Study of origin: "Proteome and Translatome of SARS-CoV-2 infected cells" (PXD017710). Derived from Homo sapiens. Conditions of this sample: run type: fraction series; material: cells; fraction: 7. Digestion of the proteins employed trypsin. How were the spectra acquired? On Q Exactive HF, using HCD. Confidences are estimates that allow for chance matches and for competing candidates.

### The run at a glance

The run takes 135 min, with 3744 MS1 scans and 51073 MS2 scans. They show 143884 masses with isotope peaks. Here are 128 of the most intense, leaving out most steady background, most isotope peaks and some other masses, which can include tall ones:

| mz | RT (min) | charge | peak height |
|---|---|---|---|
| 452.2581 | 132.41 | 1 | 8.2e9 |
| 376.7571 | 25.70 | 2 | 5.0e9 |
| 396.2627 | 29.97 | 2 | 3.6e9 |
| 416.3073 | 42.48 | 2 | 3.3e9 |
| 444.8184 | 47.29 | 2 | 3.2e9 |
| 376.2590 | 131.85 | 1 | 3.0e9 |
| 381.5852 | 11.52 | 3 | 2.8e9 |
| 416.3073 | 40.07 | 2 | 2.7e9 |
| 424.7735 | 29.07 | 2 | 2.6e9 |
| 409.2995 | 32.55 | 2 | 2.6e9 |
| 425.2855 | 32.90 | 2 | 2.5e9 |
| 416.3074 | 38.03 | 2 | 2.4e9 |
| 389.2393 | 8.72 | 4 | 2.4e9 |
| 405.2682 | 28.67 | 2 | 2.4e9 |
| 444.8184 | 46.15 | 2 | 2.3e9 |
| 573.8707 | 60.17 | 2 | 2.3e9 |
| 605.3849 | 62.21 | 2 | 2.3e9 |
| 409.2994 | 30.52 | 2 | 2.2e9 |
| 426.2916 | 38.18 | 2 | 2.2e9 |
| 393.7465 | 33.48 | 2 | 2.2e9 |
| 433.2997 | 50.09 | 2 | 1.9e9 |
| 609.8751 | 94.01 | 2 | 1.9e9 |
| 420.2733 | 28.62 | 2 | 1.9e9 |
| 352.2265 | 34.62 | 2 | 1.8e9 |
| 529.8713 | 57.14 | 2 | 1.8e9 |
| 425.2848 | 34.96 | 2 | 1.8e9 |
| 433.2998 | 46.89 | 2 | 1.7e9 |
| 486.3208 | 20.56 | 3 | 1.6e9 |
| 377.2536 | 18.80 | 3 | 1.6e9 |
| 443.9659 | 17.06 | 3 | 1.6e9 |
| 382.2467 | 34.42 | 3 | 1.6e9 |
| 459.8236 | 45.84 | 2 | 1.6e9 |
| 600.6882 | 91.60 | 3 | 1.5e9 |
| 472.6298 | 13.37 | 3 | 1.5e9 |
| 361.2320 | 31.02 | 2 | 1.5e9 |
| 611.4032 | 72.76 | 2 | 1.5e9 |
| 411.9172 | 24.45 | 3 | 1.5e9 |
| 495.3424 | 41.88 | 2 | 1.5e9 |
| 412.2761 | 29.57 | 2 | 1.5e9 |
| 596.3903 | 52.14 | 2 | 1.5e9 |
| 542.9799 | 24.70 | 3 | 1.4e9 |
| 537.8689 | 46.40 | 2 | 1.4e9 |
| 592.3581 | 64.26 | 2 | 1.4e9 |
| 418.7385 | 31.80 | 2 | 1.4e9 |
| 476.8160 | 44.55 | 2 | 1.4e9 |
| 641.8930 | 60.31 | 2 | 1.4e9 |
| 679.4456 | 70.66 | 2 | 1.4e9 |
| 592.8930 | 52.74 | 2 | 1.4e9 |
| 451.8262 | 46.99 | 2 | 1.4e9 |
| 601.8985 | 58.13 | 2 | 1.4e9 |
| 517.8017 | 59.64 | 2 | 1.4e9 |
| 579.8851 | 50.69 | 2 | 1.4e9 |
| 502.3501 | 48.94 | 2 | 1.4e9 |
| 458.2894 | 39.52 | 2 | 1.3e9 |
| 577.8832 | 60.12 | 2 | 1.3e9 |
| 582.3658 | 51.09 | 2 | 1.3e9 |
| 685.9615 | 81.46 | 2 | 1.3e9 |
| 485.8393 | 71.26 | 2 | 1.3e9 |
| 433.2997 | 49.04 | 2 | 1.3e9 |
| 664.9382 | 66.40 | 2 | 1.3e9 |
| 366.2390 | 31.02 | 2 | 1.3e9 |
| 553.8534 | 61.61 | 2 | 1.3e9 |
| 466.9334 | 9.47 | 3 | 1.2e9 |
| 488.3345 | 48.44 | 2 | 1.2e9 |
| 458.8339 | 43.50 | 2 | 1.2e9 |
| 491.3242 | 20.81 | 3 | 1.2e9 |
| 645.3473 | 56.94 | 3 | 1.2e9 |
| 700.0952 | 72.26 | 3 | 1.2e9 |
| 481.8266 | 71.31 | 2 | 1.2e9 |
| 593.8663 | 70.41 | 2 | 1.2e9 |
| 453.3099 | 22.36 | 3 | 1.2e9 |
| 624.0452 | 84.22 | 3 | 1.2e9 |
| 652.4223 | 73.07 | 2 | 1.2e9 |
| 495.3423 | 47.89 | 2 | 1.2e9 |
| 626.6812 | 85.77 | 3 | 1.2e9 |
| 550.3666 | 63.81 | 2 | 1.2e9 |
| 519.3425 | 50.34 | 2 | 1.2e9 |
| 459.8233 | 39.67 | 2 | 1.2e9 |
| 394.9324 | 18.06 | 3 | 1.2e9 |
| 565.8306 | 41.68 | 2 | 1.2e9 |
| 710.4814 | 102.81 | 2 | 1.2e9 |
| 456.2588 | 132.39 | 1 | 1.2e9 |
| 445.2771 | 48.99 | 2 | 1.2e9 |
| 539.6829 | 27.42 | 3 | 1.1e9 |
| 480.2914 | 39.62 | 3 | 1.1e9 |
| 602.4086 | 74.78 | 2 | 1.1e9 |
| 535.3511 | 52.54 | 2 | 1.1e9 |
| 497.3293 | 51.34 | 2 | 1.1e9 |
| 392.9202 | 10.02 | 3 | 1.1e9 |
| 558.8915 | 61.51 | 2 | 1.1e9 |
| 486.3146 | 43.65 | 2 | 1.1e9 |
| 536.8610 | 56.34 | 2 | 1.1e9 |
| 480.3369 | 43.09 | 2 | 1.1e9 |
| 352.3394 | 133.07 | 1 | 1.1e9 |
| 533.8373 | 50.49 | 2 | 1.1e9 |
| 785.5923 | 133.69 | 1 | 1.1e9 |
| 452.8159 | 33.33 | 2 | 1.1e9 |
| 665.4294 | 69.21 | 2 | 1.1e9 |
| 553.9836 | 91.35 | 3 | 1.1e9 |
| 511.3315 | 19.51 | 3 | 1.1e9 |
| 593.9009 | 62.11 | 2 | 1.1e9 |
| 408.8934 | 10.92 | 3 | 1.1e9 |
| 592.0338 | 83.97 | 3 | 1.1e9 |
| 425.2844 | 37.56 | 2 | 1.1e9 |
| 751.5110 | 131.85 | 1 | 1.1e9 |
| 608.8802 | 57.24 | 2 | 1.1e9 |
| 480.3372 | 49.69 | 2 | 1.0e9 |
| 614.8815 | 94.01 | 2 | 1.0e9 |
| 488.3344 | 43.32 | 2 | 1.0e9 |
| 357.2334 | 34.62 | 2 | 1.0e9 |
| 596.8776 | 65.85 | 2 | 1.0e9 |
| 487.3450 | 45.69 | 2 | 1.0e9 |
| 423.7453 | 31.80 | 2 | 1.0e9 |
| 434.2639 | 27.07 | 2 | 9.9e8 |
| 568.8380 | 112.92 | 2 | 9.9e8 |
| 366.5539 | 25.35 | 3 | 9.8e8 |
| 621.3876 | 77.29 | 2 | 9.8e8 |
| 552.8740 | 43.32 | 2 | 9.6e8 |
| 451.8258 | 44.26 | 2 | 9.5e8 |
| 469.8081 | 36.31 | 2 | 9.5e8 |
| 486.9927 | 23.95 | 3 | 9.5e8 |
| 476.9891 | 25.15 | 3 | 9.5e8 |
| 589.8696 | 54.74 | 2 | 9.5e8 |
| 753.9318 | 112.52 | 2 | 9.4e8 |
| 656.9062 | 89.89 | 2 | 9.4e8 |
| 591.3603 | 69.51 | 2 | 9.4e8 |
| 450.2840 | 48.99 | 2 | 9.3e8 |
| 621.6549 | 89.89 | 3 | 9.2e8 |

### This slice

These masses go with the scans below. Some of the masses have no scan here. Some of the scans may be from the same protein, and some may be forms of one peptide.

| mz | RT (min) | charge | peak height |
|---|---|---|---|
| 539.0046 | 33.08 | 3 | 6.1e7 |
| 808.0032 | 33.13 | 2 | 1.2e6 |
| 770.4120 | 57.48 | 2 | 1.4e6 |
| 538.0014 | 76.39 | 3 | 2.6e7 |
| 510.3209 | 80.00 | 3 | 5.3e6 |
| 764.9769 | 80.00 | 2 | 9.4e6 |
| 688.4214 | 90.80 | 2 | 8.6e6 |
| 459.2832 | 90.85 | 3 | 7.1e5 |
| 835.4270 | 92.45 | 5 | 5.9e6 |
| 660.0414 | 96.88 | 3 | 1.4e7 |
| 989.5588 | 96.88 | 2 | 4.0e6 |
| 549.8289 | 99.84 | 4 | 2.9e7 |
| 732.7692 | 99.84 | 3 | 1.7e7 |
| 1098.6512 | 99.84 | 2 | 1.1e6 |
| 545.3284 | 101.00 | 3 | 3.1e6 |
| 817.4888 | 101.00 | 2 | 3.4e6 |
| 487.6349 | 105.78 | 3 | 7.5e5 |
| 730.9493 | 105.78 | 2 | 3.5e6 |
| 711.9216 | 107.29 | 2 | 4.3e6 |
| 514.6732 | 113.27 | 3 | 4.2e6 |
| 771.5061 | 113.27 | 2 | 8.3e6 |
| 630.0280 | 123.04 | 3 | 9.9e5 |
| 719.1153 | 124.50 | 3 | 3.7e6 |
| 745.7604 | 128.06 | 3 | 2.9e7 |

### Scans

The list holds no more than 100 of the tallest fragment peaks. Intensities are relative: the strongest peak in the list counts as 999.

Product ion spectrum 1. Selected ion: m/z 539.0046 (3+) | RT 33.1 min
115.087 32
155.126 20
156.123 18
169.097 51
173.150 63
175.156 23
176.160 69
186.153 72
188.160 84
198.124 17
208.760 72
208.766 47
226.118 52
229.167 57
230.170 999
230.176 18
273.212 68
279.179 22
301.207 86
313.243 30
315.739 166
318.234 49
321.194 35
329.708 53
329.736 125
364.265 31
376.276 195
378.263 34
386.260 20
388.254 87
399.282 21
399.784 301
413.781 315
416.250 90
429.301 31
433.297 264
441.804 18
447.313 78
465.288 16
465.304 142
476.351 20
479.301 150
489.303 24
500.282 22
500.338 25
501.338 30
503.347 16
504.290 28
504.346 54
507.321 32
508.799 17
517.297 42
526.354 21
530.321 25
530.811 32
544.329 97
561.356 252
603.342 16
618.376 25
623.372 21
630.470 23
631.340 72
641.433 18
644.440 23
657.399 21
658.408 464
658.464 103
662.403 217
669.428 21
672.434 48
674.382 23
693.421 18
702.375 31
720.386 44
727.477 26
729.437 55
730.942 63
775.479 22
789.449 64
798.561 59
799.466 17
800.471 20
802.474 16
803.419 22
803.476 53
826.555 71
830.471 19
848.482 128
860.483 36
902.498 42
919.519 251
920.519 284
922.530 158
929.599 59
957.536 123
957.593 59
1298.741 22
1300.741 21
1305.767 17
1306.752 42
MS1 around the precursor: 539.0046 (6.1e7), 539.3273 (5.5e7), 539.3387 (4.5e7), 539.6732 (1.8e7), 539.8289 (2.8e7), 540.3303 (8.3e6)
Peak assignments:
  230.170 tag ion
  658.408 y(4)
  413.781 b(4)++
  433.297 y(2)
  561.356 y(3)
  376.276 y(1)
  479.301 b(5)++
  329.736 b(2)++
  957.536 y(7)
  658.464 b(2)
  544.329 y(3)-NH3
  301.207 b(1)
  826.555 b(4)
  273.212 a(1)
  789.449 y(5)
  957.593 b(5)
  929.599 a(5)
  798.561 a(4)
  329.708 y(4)++
  860.483 y(6)
  321.194 y(4)-NH3++
  378.263 b(3)++
  630.470 a(2)
  526.354 internal K(tmt)PA
  657.399 internal K(tmt)PAM
  641.433 b(2)-NH3
Proposed peptide: (tmt)-AK(tmt)PAMPQGK(tmt)
Assignment confidence: 99%
From: a variant or close relative of ATP-citrate synthase (ACLY, P53396)

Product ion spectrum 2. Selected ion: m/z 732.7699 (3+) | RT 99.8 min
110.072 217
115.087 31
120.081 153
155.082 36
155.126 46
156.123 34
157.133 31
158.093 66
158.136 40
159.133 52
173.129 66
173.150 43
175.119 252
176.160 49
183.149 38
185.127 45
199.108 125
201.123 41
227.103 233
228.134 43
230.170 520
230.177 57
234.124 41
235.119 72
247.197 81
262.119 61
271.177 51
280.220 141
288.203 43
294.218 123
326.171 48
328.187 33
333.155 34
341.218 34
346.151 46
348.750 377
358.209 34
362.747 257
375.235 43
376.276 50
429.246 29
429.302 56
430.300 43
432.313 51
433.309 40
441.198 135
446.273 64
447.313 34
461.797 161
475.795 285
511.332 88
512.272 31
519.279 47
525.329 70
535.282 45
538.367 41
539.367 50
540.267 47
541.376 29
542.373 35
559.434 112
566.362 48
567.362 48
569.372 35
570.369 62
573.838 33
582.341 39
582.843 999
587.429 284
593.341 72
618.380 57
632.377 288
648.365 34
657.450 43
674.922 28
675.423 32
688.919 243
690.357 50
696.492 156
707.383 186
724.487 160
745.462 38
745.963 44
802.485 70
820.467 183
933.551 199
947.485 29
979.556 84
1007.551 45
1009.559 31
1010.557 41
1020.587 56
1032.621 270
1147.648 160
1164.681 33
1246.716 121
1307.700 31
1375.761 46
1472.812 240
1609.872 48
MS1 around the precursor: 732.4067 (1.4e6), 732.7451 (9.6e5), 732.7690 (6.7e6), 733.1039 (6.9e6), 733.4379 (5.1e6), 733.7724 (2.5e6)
Peak assignments:
  582.843 b(6)++
  230.170 tag ion
  632.377 b(7)++
  475.795 b(4)++
  587.429 b(1)
  1032.621 y(9)
  362.747 b(2)++
  175.119 y(1)
  688.919 b(8)++
  1472.812 y(13)
  227.103 internal PE
  110.072 immonium H
  933.551 y(8)
  707.383 y(6)
  820.467 y(7)
  1147.648 y(10)
  724.487 b(2)
  696.492 a(2)
  120.081 immonium F
  441.198 internal PEVD
  199.108 internal PE-CO
  294.218 b(1)++
  1246.716 y(11)
  559.434 a(1)
  593.341 y(5)
  235.119 internal HP
  802.485 b(10)++
  525.329 b(5)++
  173.129 internal SL-CO
  158.093 y(1)-NH3
  446.273 y(4)
  262.119 internal NF
  271.177 y(2)-NH3
  690.357 y(6)-NH3
  326.171 internal PEV
  1609.872 y(14)
  540.267 internal PEVDV
  1375.761 y(12)
  745.963 b(9)++ iso1
  375.235 y(3)
  288.203 y(2)
  228.134 internal IN
  201.123 internal SL
  234.124 internal NF-CO
  745.462 b(9)++
  333.155 internal NFA
  358.209 y(3)-NH3
  341.218 internal LIN
  573.838 b(6)-H2O++
  1164.681 b(6)
  328.187 internal DVL
  429.246 y(4)-NH3
Proposed peptide: (tmt)-K(tmt)HPEVDVLINFASLR
Assignment confidence: 99%
From: ATP-citrate synthase (ACLY, P53396)

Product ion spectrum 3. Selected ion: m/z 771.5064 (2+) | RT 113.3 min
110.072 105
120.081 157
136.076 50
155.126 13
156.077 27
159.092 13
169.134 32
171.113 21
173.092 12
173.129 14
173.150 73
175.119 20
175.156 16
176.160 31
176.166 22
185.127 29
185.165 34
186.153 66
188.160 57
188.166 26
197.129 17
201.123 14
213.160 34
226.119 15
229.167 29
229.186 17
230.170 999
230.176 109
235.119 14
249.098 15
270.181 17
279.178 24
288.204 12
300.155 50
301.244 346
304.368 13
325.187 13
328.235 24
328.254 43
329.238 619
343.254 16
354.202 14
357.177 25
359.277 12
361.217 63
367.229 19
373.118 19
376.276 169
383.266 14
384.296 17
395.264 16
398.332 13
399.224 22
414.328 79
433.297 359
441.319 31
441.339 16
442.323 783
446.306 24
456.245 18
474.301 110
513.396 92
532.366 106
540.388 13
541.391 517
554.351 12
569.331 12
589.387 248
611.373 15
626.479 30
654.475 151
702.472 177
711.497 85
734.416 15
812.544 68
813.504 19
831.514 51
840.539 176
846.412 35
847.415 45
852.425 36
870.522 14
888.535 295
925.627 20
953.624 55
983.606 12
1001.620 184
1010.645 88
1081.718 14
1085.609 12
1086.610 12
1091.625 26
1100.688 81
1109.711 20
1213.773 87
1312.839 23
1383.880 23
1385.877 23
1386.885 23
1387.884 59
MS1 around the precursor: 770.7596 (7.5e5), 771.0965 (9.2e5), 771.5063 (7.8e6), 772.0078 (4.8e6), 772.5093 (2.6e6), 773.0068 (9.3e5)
Peak assignments:
  230.170 tag ion
  442.323 b(2)
  329.238 b(1)
  541.391 b(3)
  433.297 y(2)
  301.244 a(1)
  888.535 y(7)
  589.387 y(4)
  1001.620 y(8)
  702.472 y(5)
  840.539 b(6)
  376.276 y(1)
  654.475 b(4)
  532.366 y(3)
  513.396 a(3)
  1010.645 b(8)
  1213.773 y(10)
  711.497 b(5)
  1100.688 y(9)
  414.328 a(2)
  812.544 a(6)
  953.624 b(7)
  831.514 y(6)
  300.155 internal IGE
  213.160 internal LV
  185.165 internal LV-CO
  626.479 a(4)
  357.177 internal GELG
  399.224 internal VIGE
  171.113 internal IG
  1109.711 b(9)
  925.627 a(7)
  813.504 y(6)-H2O
  270.181 internal VIG
  870.522 y(7)-H2O
  1081.718 a(9)
  383.266 internal LVIG
  983.606 y(8)-H2O
Proposed peptide: (tmt)-VLVIGELGVGK(tmt)
Assignment confidence: 99%
From: Ras-related protein Rab-32 (RAB32, Q13637)

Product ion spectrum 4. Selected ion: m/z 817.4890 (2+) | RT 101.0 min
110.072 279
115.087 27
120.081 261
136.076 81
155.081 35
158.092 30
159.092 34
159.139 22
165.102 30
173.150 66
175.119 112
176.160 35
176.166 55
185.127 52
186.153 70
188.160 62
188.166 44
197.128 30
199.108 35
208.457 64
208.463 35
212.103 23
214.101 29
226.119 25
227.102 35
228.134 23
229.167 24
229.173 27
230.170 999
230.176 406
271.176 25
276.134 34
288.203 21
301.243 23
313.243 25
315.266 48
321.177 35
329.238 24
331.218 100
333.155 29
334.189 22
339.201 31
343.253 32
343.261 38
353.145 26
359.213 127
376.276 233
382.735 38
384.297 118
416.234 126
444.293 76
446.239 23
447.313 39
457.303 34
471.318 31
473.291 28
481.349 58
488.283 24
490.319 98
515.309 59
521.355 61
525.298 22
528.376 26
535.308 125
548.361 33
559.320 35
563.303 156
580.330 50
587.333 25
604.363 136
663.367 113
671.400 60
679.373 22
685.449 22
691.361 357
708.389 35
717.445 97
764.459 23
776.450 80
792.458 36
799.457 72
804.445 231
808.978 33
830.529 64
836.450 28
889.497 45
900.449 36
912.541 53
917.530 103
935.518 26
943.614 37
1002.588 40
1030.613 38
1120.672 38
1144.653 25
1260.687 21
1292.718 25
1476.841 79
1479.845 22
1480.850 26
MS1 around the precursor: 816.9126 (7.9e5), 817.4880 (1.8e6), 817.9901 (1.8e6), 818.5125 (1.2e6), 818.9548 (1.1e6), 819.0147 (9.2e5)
Peak assignments:
  230.170 tag ion
  691.361 b(4)
  120.081 immonium F
  376.276 y(1)
  804.445 b(5)
  563.303 b(3)
  604.363 y(3)
  359.213 b(1)
  416.234 b(2)
  535.308 a(3)
  663.367 a(4)
  917.530 b(6)
  331.218 a(1)
  490.319 y(2)
  717.445 y(4)
  776.450 a(5)
  830.529 y(5)
  1030.613 b(7)
  943.614 y(6)
  808.978 prec-NH3++
  333.155 internal GFQ
  473.291 y(2)-NH3
  1144.653 b(8)
  587.333 y(3)-NH3
  446.239 internal GFQL
Proposed peptide: (tmt)-EGFQLLLNNK(tmt)
Assignment confidence: 99%
From: Regulator of microtubule dynamics protein 3 (RMDN3, Q96TC7)

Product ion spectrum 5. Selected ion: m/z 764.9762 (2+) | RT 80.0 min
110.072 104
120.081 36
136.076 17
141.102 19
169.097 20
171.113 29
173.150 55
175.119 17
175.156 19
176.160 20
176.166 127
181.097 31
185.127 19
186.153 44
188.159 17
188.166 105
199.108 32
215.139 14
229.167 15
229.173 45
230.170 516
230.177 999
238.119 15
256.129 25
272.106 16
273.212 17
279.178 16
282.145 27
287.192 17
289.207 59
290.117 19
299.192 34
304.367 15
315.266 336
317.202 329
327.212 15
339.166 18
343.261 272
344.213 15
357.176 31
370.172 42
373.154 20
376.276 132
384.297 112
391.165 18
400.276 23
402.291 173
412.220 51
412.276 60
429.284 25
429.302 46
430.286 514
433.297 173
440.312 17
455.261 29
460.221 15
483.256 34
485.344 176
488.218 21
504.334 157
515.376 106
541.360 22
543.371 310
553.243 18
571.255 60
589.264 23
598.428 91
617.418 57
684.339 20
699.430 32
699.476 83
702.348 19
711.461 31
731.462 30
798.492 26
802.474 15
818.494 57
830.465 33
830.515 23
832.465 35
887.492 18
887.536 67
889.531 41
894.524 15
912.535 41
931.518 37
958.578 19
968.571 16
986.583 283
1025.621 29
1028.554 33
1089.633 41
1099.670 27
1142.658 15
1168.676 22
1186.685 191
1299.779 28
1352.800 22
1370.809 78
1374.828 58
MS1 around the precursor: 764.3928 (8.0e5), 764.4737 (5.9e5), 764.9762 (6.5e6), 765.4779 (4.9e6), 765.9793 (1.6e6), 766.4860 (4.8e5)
Peak assignments:
  230.170 tag ion
  430.286 b(2)
  317.202 b(1)
  543.371 b(3)
  986.583 y(8)
  433.297 y(2)
  402.291 a(2)
  504.334 y(3)
  376.276 y(1)
  515.376 a(3)
  412.276 b(2)-H2O
  289.207 a(1)
  617.418 y(4)
  818.494 y(6)
  370.172 internal PASN
  889.531 y(7)
  912.535 b(7)
  483.256 internal PASNL
  711.461 b(5)
  731.462 y(5)
  1025.621 b(8)
  1099.670 y(9)
  798.492 b(6)
  256.129 internal PAS
  968.571 y(8)-H2O
  894.524 b(7)-H2O
  238.119 internal PAS-H2O
Proposed peptide: (tmt)-SLLPASNLAGK(tmt)
Assignment confidence: 99%
From: Isoform 2 of Ribonucleoprotein PTB-binding 1 (RAVER1, Q8IY67-2)

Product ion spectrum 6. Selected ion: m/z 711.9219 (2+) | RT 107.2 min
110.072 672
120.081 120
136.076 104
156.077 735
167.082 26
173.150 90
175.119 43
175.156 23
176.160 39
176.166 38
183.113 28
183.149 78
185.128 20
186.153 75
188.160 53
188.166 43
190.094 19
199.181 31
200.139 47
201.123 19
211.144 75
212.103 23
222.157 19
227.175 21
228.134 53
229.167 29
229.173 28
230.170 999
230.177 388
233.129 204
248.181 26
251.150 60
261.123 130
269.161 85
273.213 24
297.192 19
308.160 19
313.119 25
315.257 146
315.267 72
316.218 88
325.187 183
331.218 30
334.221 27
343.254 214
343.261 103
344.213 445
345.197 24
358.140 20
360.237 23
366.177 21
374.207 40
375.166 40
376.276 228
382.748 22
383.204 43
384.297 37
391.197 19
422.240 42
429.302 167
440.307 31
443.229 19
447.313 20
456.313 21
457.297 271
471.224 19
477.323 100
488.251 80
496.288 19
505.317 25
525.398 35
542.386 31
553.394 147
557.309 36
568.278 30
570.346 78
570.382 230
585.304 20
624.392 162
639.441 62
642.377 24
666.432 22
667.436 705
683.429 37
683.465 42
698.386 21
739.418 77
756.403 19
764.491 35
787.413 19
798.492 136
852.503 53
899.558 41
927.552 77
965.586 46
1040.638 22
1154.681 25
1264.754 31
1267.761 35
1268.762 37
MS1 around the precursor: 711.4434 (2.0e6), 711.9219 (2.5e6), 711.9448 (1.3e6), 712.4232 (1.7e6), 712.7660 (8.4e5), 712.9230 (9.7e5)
Peak assignments:
  230.170 tag ion
  156.077 y(1)
  667.436 b(4)
  110.072 immonium H
  343.254 b(1)
  325.187 internal PLN
  553.394 b(3)
  315.257 a(1)
  136.076 immonium Y
  269.161 y(2)
  488.251 internal LNPY
  927.552 b(6)
  639.441 a(4)
  251.150 y(2)-H2O
  383.204 y(3)
  422.240 internal PLNP
  899.558 a(6)
  374.207 internal PYL
  375.166 internal NPY
  1268.762 b(9) iso1
  1267.761 b(9)
  764.491 b(5)
  525.398 a(3)
  440.307 b(2)
  1154.681 b(8)
  1040.638 b(7)
  366.177 y(3)-NH3
  698.386 internal PLNPYL
  585.304 internal PLNPY
  496.288 y(4)
  756.403 y(6)
  391.197 internal YLN
Proposed peptide: (tmt)-IPLNPYLNLH
Assignment confidence: 99%
From: Isoform 2 of Ribonucleoprotein PTB-binding 1 (RAVER1, Q8IY67-2)

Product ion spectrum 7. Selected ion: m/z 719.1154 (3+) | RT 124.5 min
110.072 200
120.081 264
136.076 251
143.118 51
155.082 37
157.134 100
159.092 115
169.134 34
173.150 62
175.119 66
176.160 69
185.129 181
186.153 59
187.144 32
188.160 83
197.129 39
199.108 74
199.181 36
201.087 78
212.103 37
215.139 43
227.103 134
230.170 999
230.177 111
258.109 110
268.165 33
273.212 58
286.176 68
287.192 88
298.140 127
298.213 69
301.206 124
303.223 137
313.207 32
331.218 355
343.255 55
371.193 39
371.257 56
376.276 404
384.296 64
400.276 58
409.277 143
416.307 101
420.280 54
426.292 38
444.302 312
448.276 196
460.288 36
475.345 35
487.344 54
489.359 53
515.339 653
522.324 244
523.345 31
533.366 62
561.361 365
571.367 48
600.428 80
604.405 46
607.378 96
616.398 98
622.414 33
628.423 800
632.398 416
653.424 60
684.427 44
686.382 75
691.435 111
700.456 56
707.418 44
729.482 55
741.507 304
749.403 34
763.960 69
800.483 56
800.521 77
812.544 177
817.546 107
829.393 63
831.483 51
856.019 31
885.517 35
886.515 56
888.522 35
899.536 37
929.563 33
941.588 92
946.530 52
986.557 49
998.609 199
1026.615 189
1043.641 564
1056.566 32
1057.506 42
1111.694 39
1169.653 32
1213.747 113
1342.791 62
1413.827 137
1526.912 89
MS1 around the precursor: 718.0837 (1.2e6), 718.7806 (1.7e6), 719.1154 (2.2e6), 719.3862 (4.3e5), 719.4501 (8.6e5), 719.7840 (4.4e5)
Peak assignments:
  230.170 tag ion
  628.423 b(4)
  515.339 b(3)
  1043.641 y(7)
  376.276 y(1)
  331.218 b(1)
  444.302 b(2)
  741.507 b(5)
  522.324 y(7)++
  998.609 b(8)
  1026.615 y(7)-NH3
  185.129 internal IA
  812.544 b(6)
  409.277 y(5)++
  303.223 a(1)
  1413.827 y(11)
  227.103 internal PE
  298.140 internal PEA
  1213.747 y(9)
  258.109 internal AEG
  817.546 y(5)
  416.307 a(2)
  157.134 internal IA-CO
  616.398 y(3)-NH3
  607.378 y(9)++
  941.588 b(7)
  1526.912 y(12)
  600.428 a(4)
  201.087 internal AE
  800.521 y(5)-NH3
  199.108 internal PE-CO
  763.960 y(12)++
  298.213 internal IAI
  286.176 internal ALT
  1342.791 y(10)
  400.276 y(5)-H2O++
  729.482 y(4)-NH3
  487.344 a(3)
  707.418 y(11)++
  215.139 internal LT
  1111.694 b(9)
  197.129 internal LT-H2O
  371.193 internal IAEG
  426.292 b(2)-H2O
  268.165 internal GIP
  929.563 y(6)-NH3
  187.144 internal LT-CO
  856.019 y(14)++
Proposed peptide: (tmt)-TIAIIAEGIPEALTRK(tmt) via the M+1 peak
Assignment confidence: 99%
From: ATP-citrate synthase (ACLY, P53396)

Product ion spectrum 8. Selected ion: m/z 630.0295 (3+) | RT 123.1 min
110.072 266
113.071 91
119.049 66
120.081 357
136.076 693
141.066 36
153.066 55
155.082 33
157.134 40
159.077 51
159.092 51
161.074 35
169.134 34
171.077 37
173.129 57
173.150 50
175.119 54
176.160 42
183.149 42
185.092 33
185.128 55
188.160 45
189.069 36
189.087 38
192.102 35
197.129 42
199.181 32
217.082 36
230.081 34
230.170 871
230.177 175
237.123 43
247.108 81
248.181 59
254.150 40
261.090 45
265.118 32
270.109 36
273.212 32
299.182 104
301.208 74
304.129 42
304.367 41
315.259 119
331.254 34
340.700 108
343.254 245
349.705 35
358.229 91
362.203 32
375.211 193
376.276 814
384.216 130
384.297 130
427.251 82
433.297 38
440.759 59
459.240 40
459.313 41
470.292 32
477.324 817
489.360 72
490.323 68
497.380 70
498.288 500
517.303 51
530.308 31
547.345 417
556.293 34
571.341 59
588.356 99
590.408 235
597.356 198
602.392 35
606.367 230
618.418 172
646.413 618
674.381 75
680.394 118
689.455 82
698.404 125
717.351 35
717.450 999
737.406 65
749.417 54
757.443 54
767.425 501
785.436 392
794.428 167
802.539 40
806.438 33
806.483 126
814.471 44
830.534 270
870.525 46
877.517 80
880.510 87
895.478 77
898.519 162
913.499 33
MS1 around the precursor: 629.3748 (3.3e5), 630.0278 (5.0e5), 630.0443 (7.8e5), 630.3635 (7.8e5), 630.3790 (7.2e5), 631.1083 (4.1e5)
Peak assignments:
  717.450 b(5)
  230.170 tag ion
  477.324 y(2)
  376.276 y(1)
  136.076 immonium Y
  646.413 b(4)
  547.345 b(3)
  120.081 immonium F
  830.534 b(6)
  343.254 b(1)
  606.367 y(3)
  618.418 a(4)
  794.428 y(5)
  315.259 a(1)
  588.356 y(3)-H2O
  689.455 a(5)
  247.108 internal YT-H2O
  895.478 y(6)
  490.323 b(2)
  737.406 y(4)
  185.128 internal AI
  159.077 internal TG
  261.090 internal ME
  237.123 internal YT-CO
  459.313 y(2)-H2O
  802.539 a(6)
  157.134 internal AI-CO
  189.069 internal GM
  141.066 internal TG-H2O
  161.074 internal GM-CO
  265.118 internal YT
Proposed peptide: (tmt)-IFGVAIYTGMETK(tmt)
Assignment confidence: 99%
From: Phospholipid-transporting ATPase IH (ATP11A, P98196)

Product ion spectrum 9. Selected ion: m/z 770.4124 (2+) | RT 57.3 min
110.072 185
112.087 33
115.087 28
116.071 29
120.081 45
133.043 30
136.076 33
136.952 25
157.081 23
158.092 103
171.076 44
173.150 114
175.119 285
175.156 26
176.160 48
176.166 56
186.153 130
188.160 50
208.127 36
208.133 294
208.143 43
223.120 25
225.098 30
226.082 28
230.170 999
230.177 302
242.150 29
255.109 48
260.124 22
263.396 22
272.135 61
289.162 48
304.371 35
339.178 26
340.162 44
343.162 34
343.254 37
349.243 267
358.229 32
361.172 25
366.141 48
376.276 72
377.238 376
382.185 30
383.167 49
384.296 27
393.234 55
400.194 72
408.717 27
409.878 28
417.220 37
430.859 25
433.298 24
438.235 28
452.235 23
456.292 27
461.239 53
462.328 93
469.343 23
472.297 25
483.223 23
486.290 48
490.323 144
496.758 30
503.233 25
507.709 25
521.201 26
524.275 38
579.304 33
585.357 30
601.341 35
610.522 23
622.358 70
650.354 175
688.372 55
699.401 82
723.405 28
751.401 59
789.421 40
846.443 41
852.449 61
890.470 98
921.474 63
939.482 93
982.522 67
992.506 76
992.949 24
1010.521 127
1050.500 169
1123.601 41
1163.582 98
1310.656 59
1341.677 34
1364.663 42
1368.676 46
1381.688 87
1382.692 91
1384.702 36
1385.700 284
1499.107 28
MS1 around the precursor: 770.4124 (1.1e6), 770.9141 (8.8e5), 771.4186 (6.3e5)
Peak assignments:
  230.170 tag ion
  377.238 b(1)
  175.119 y(1)
  349.243 a(1)
  650.354 b(3)
  1050.500 y(9)
  490.323 b(2)
  1010.521 b(7)
  158.092 y(1)-NH3
  890.470 y(8)
  1163.582 y(10)
  462.328 a(2)
  939.482 b(6)
  992.506 b(7)-H2O
  400.194 y(3)-NH3
  622.358 a(3)
  982.522 a(7)
  921.474 b(6)-H2O
  852.449 b(5)
  272.135 y(2)-NH3
  751.401 b(4)
  688.372 y(6)
  289.162 y(2)
  120.081 immonium F
  1123.601 b(8)
  789.421 y(7)
  417.220 y(3)
  601.341 y(5)
  112.087 immonium R-NH3
  133.043 immonium C(cam)
  723.405 a(4)
  361.172 internal TTSA
  260.124 internal TSA
Proposed peptide: (tmt)-FIC(cam)TTSAIQNR
Assignment confidence: 99%
From: ATP-citrate synthase (ACLY, P53396)

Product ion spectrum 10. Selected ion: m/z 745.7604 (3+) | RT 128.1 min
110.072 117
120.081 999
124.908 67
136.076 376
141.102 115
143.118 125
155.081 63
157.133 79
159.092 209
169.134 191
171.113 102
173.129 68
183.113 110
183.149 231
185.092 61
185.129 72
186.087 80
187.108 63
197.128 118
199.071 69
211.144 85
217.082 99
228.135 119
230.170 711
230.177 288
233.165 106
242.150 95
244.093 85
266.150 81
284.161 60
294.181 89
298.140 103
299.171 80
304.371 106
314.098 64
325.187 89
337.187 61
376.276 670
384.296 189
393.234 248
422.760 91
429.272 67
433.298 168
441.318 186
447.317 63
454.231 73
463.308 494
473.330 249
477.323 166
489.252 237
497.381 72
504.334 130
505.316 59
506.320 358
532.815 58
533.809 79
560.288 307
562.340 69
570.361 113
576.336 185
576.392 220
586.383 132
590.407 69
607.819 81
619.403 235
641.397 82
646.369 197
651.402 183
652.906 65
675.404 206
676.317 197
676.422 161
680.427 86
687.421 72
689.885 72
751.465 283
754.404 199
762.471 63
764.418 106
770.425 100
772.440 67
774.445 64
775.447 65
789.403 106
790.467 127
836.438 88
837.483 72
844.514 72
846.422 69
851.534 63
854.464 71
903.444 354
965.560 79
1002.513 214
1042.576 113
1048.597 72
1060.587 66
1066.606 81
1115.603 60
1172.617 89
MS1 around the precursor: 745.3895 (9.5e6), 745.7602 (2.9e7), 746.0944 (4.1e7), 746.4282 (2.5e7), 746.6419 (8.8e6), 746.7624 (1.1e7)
Peak assignments:
  120.081 immonium F
  230.170 tag ion
  376.276 y(1)
  903.444 b(7)
  1002.513 b(8)
  159.092 immonium W
  676.317 b(4)
  651.402 y(3)
  504.334 y(2)
  228.135 internal GIG
  789.403 b(5)
  1172.617 b(10)
  837.483 y(4)
  846.422 b(6)
  1115.603 b(9)
Proposed peptide: (tmt)-EEMGIGGVLGLLWFQK(tmt)
Assignment confidence: 99%
From: ATP-citrate synthase (ACLY, P53396)

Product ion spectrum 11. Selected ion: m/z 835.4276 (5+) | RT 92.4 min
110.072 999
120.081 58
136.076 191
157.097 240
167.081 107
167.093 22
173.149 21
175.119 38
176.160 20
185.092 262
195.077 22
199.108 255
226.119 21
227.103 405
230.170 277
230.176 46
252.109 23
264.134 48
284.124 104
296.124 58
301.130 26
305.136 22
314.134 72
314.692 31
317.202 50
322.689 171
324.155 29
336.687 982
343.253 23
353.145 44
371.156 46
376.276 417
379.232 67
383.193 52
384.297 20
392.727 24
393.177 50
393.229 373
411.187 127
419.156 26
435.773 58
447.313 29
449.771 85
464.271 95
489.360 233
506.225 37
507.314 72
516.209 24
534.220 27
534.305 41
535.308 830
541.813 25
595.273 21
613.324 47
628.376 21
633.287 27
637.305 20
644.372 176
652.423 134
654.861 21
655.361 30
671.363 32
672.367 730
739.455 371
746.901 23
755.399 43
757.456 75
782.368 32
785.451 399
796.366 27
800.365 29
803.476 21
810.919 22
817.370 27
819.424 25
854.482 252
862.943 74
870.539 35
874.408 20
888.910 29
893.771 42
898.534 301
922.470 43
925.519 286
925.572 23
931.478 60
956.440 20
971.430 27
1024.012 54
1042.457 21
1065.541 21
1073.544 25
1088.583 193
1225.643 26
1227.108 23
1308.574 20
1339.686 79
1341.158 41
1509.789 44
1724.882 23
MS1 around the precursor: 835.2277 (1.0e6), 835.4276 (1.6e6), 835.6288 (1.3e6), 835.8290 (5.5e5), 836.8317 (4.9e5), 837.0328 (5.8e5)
Peak assignments:
  110.072 immonium H
  336.687 b(4)++
  535.308 b(3)
  672.367 b(4)
  376.276 y(1)
  227.103 internal PE
  785.451 b(5)
  393.229 b(5)++
  739.455 y(4)
  898.534 b(6)
  925.519 y(6)
  230.170 tag ion
  185.092 internal PS
  199.108 internal PE-CO
  854.482 y(5)
  157.097 internal VG
  489.360 y(2)
  1088.583 y(7)
  136.076 immonium Y
  644.372 a(4)
  652.423 y(3)
  411.187 internal PSPE
  167.081 internal PS-H2O
  284.124 internal PEG
  464.271 b(2)
  449.771 b(6)++
  1339.686 y(10)
  757.456 a(5)
  862.943 y(14)++
  314.134 internal SPE
  507.314 a(3)
  931.478 y(15)++
  296.124 internal SPE-H2O
  120.081 immonium F
  1024.012 y(17)++
  317.202 b(1)
  613.324 y(8)++
  371.156 internal SPEG
  1509.789 y(12)
  922.470 y(15)-H2O++
  755.399 y(12)++
  893.771 y(23)+++
  870.539 a(6)
  655.361 b(10)++ iso1
  324.155 internal PEP
  633.287 internal PEGSYV
  534.220 internal PEGSY
  1225.643 y(8)
  301.130 internal HY
  1073.544 y(18)++
  819.424 y(13)++
  541.813 b(8)++
  252.109 internal GGH
  746.901 b(12)++
  1227.108 y(21)++
  1724.882 y(14)
  810.919 y(13)-NH3++
  595.273 internal PSPEPS
  654.861 b(10)++
Proposed peptide: (tmt)-SFAHLLPSPEPSPEGSYVGQHSQGLGGHYADSYLK(tmt) via the M+2 peak
Assignment confidence: 99%
From: Isoform 2 of Ribonucleoprotein PTB-binding 1 (RAVER1, Q8IY67-2)

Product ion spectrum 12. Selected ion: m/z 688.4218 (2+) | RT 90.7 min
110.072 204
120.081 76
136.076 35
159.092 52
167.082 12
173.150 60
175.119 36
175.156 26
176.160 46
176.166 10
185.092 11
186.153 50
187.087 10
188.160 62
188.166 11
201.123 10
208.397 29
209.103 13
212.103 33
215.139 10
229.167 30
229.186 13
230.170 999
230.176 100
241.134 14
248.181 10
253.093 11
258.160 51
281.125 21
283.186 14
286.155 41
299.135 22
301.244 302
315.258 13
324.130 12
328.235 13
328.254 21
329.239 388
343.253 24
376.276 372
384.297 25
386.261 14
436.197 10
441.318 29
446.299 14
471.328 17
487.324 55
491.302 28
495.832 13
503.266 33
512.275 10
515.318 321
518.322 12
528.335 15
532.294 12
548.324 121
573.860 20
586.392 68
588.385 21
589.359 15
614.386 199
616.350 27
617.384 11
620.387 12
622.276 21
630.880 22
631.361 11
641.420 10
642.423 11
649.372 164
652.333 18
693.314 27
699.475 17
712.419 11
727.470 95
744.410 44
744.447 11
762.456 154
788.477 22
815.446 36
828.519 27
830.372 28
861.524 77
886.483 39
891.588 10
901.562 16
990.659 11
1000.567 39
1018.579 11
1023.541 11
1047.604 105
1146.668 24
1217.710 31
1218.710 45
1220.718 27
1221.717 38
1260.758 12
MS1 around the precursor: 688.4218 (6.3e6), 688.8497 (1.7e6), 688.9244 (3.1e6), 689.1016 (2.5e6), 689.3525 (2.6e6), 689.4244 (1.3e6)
Peak assignments:
  230.170 tag ion
  329.239 b(1)
  376.276 y(1)
  515.318 b(2)
  301.244 a(1)
  614.386 b(3)
  649.372 y(4)
  762.456 y(5)
  548.324 y(3)
  1047.604 y(7)
  727.470 b(4)
  861.524 y(6)
  586.392 a(3)
  487.324 a(2)
  159.092 immonium W
  258.160 internal WV-CO
  286.155 internal WV
  1000.567 b(7)
  491.302 y(2)
  828.519 b(5)
  699.475 a(4)
  631.361 y(4)-H2O
  744.447 y(5)-H2O
  215.139 internal LT
Proposed peptide: (tmt)-VWVLTGDK(tmt)
Assignment confidence: 99%
From: Phospholipid-transporting ATPase IH (ATP11A, P98196) (or a close relative)

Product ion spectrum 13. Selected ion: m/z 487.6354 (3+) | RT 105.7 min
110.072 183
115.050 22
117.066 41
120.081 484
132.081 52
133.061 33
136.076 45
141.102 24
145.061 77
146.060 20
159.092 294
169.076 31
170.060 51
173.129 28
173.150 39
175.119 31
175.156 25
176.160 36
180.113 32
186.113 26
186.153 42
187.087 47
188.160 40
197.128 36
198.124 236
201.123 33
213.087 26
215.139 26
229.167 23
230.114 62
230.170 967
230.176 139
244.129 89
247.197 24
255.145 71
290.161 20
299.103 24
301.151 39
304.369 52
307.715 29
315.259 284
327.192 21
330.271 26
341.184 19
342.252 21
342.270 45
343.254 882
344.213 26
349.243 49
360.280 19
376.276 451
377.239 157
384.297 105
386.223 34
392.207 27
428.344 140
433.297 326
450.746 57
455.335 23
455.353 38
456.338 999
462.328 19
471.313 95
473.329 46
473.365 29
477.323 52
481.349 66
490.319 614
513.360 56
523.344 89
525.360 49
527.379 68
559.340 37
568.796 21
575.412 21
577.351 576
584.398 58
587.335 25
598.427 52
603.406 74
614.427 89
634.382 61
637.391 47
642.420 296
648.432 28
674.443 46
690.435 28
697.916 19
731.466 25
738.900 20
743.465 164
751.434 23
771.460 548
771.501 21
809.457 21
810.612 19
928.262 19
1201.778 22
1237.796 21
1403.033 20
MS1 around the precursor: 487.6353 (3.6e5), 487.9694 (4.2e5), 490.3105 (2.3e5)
Peak assignments:
  456.338 b(2)
  230.170 tag ion
  343.254 b(1)
  490.319 y(3)
  577.351 y(4)
  771.460 b(4)
  376.276 y(1)
  433.297 y(2)
  642.420 b(3)
  159.092 immonium W
  315.259 a(1)
  743.465 a(4)
  428.344 a(2)
  614.427 a(3)
  145.061 internal SG
  117.066 internal SG-CO
  559.340 y(4)-H2O
  201.123 internal IS
  173.129 internal IS-CO
  690.435 y(5)
  115.050 internal GG
Proposed peptide: (tmt)-LIWEISGGK(tmt)
Assignment confidence: 99%
From: Zinc finger CCCH domain-containing protein 11A (ZC3H11A, O75152)

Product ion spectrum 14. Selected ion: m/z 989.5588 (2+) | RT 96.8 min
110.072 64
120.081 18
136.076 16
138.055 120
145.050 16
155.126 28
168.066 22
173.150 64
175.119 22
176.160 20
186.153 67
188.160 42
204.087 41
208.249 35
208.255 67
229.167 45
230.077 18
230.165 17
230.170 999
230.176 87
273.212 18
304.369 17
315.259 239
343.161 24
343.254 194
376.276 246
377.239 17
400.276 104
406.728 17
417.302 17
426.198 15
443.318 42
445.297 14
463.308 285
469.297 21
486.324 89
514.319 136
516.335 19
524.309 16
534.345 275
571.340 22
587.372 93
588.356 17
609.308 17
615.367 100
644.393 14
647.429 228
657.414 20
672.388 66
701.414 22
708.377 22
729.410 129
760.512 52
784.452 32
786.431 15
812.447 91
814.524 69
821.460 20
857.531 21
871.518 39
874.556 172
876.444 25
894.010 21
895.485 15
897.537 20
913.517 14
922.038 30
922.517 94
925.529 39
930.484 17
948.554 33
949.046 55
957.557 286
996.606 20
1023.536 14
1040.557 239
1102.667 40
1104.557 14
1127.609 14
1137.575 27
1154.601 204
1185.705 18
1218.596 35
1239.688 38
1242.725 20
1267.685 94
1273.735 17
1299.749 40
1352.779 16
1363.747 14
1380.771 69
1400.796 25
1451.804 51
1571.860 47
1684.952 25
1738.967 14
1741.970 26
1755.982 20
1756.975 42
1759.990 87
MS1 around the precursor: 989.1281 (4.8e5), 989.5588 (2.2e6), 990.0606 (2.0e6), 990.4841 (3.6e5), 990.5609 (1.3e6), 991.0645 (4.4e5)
Peak assignments:
  230.170 tag ion
  957.557 prec-CH4SO++
  463.308 y(2)
  534.345 y(3)
  376.276 y(1)
  315.259 a(1)
  1040.557 b(9)-CH4SO
  647.429 y(4)
  1154.601 b(10)-CH4SO
  343.254 b(1)
  874.556 y(6)
  514.319 b(3)
  729.410 b(6)
  400.276 b(2)
  615.367 b(4)
  1267.685 b(11)-CH4SO
  587.372 a(4)
  812.447 b(7)-CH4SO
  486.324 a(3)
  1380.771 b(12)-CH4SO
  672.388 b(5)
  760.512 y(5)
  1451.804 b(13)-CH4SO
  1571.860 y(14)-CH4SO
  1102.667 y(8)
  1299.749 y(11)-CH4SO
  925.529 b(8)-CH4SO
  1218.596 b(10)
  876.444 b(7)
  1400.796 y(12)-CH4SO
  343.161 internal LDN
  701.414 a(6)
  857.531 y(6)-NH3
  1242.725 y(10)-CH4SO
  516.335 y(3)-H2O
  1185.705 y(9)-CH4SO
  445.297 y(2)-H2O
  1363.747 y(11)
  644.393 a(5)
  1104.557 b(9)
Proposed peptide: (tmt)-IGNTGGM(ox)LDNILASK(tmt)
Assignment confidence: 99%
From: ATP-citrate synthase (ACLY, P53396)

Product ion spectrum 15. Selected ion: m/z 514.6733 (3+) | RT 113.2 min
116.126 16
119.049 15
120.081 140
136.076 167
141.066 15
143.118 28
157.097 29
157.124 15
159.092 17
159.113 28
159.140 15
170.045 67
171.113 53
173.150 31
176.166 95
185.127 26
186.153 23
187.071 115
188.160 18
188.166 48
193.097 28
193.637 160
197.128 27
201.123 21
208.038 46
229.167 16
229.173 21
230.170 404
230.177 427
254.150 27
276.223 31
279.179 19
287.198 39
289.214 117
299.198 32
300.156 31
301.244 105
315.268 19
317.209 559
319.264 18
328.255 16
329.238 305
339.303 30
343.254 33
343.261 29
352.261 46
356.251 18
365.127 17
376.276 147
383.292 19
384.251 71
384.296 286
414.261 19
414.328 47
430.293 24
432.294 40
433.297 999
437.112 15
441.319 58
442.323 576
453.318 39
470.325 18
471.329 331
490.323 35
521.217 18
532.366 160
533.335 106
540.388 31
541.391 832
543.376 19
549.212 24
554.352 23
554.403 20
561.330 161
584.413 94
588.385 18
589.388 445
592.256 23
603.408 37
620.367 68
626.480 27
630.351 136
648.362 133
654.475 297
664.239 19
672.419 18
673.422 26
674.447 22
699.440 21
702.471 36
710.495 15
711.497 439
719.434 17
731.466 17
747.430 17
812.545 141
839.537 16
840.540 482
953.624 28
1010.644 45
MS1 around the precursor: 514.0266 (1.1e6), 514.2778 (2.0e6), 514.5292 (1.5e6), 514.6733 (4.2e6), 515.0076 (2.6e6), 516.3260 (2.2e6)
The same neutral mass as scan 3, at another charge and at about the same time. Shared peaks include scan 3's b(6), b(7), b(8), y(1), y(2), y(3), y(4) and y(5).
Peak assignments:
  433.297 y(2)
  541.391 b(3)
  442.323 b(2)
  840.540 b(6)
  589.388 y(4)
  711.497 b(5)
  230.170 tag ion
  329.238 b(1)
  654.475 b(4)
  532.366 y(3)
  376.276 y(1)
  812.545 a(6)
  187.071 internal GE
  301.244 a(1)
  171.113 internal IG
  414.328 a(2)
  1010.644 b(8)
  702.471 y(5)
  300.156 internal IGE
  157.097 internal GV
  953.624 b(7)
  143.118 internal IG-CO
  626.480 a(4)
Proposed peptide: (tmt)-VLVIGELGVGK(tmt)
Assignment confidence: 99%
From: Ras-related protein Rab-32 (RAB32, Q13637)

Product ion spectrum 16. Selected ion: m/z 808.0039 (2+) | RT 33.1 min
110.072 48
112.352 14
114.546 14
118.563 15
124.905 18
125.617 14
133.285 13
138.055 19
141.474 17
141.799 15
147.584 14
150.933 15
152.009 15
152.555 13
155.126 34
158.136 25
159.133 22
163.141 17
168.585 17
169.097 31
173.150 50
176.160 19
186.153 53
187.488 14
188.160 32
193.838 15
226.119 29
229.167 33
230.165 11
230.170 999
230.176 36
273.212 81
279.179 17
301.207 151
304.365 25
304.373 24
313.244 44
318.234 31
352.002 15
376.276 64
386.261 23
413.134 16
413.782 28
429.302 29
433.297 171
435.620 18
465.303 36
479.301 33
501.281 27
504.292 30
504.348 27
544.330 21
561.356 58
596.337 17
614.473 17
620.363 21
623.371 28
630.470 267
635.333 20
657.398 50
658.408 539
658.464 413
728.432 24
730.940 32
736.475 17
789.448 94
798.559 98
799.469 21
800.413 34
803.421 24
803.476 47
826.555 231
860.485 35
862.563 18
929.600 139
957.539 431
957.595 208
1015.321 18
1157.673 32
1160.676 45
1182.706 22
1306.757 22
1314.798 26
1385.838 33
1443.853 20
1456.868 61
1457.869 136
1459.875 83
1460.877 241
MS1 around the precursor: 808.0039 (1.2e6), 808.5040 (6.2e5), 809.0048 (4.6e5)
Same neutral mass as scan 1, at another charge and at about the same time. The peaks in common include scan 1's b(5)++, y(1), y(2), y(3), y(4), y(5), y(6) and y(7).
Peak assignments:
  230.170 tag ion
  658.408 y(4)
  957.539 y(7)
  658.464 b(2)
  630.470 a(2)
  826.555 b(4)
  957.595 b(5)
  433.297 y(2)
  301.207 b(1)
  929.600 a(5)
  798.559 a(4)
  789.448 y(5)
  273.212 a(1)
  376.276 y(1)
  561.356 y(3)
  657.398 internal K(tmt)PAM
  860.485 y(6)
  479.301 b(5)++
  169.097 internal PA
  226.119 internal PQ
  413.782 b(4)++
  1314.798 y(8)
  1182.706 b(7)
  620.363 b(8)++
  544.330 y(3)-NH3
Proposed peptide: (tmt)-AK(tmt)PAMPQGK(tmt)
Assignment confidence: 99%
From: a variant or close relative of ATP-citrate synthase (ACLY, P53396)

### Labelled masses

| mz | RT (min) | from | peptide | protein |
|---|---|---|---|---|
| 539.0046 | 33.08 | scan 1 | (tmt)-AK(tmt)PAMPQGK(tmt) | a variant or close relative of ACLY |
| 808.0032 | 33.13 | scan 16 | (tmt)-AK(tmt)PAMPQGK(tmt) | a variant or close relative of ACLY |
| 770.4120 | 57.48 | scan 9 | (tmt)-FIC(cam)TTSAIQNR | ACLY |
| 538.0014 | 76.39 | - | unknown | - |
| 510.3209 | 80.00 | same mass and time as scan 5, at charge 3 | (tmt)-SLLPASNLAGK(tmt) | RAVER1 |
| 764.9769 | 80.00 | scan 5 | (tmt)-SLLPASNLAGK(tmt) | RAVER1 |
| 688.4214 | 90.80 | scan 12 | (tmt)-VWVLTGDK(tmt) | ATP11A (or a close relative) |
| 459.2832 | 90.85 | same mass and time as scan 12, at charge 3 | (tmt)-VWVLTGDK(tmt) | ATP11A (or a close relative) |
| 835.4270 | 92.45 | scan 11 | (tmt)-SFAHLLPSPEPSPEGSYVGQHSQGLGGHYADSYLK(tmt) via the M+2 peak | RAVER1 |
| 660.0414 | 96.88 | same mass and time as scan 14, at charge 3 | (tmt)-IGNTGGM(ox)LDNILASK(tmt) | ACLY |
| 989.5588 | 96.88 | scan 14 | (tmt)-IGNTGGM(ox)LDNILASK(tmt) | ACLY |
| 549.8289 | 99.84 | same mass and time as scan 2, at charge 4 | (tmt)-K(tmt)HPEVDVLINFASLR | ACLY |
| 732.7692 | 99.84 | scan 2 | (tmt)-K(tmt)HPEVDVLINFASLR | ACLY |
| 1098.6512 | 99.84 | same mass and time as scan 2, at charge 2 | (tmt)-K(tmt)HPEVDVLINFASLR | ACLY |
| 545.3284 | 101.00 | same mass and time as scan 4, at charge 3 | (tmt)-EGFQLLLNNK(tmt) | RMDN3 |
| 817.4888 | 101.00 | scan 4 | (tmt)-EGFQLLLNNK(tmt) | RMDN3 |
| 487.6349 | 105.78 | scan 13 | (tmt)-LIWEISGGK(tmt) | ZC3H11A |
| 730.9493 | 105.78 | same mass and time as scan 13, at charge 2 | (tmt)-LIWEISGGK(tmt) | ZC3H11A |
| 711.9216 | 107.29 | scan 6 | (tmt)-IPLNPYLNLH | RAVER1 |
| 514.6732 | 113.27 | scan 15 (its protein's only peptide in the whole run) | (tmt)-VLVIGELGVGK(tmt) | RAB32 (rests on one peptide) |
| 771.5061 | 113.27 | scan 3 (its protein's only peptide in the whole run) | (tmt)-VLVIGELGVGK(tmt) | RAB32 (rests on one peptide) |
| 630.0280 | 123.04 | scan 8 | (tmt)-IFGVAIYTGMETK(tmt) | ATP11A |
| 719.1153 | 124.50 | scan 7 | (tmt)-TIAIIAEGIPEALTRK(tmt) via the M+1 peak | ACLY |
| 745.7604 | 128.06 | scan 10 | (tmt)-EEMGIGGVLGLLWFQK(tmt) | ACLY |

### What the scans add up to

- Scans 1, 2, 7, 9, 10, 14 and 16: 6 peptides of ATP-citrate synthase (ACLY, P53396) or of its close relatives.
- Scans 5, 6 and 11: 3 peptides of Isoform 2 of Ribonucleoprotein PTB-binding 1 (RAVER1, Q8IY67-2). These scans cover residues 504-524 and 700-734 of its 739 residues.
- Scans 8 and 12: 2 peptides of Phospholipid-transporting ATPase IH (ATP11A, P98196). These scans cover residues 262-274 and 683-690 of its 1134 residues. 1 of the peptides could also come from a close relative.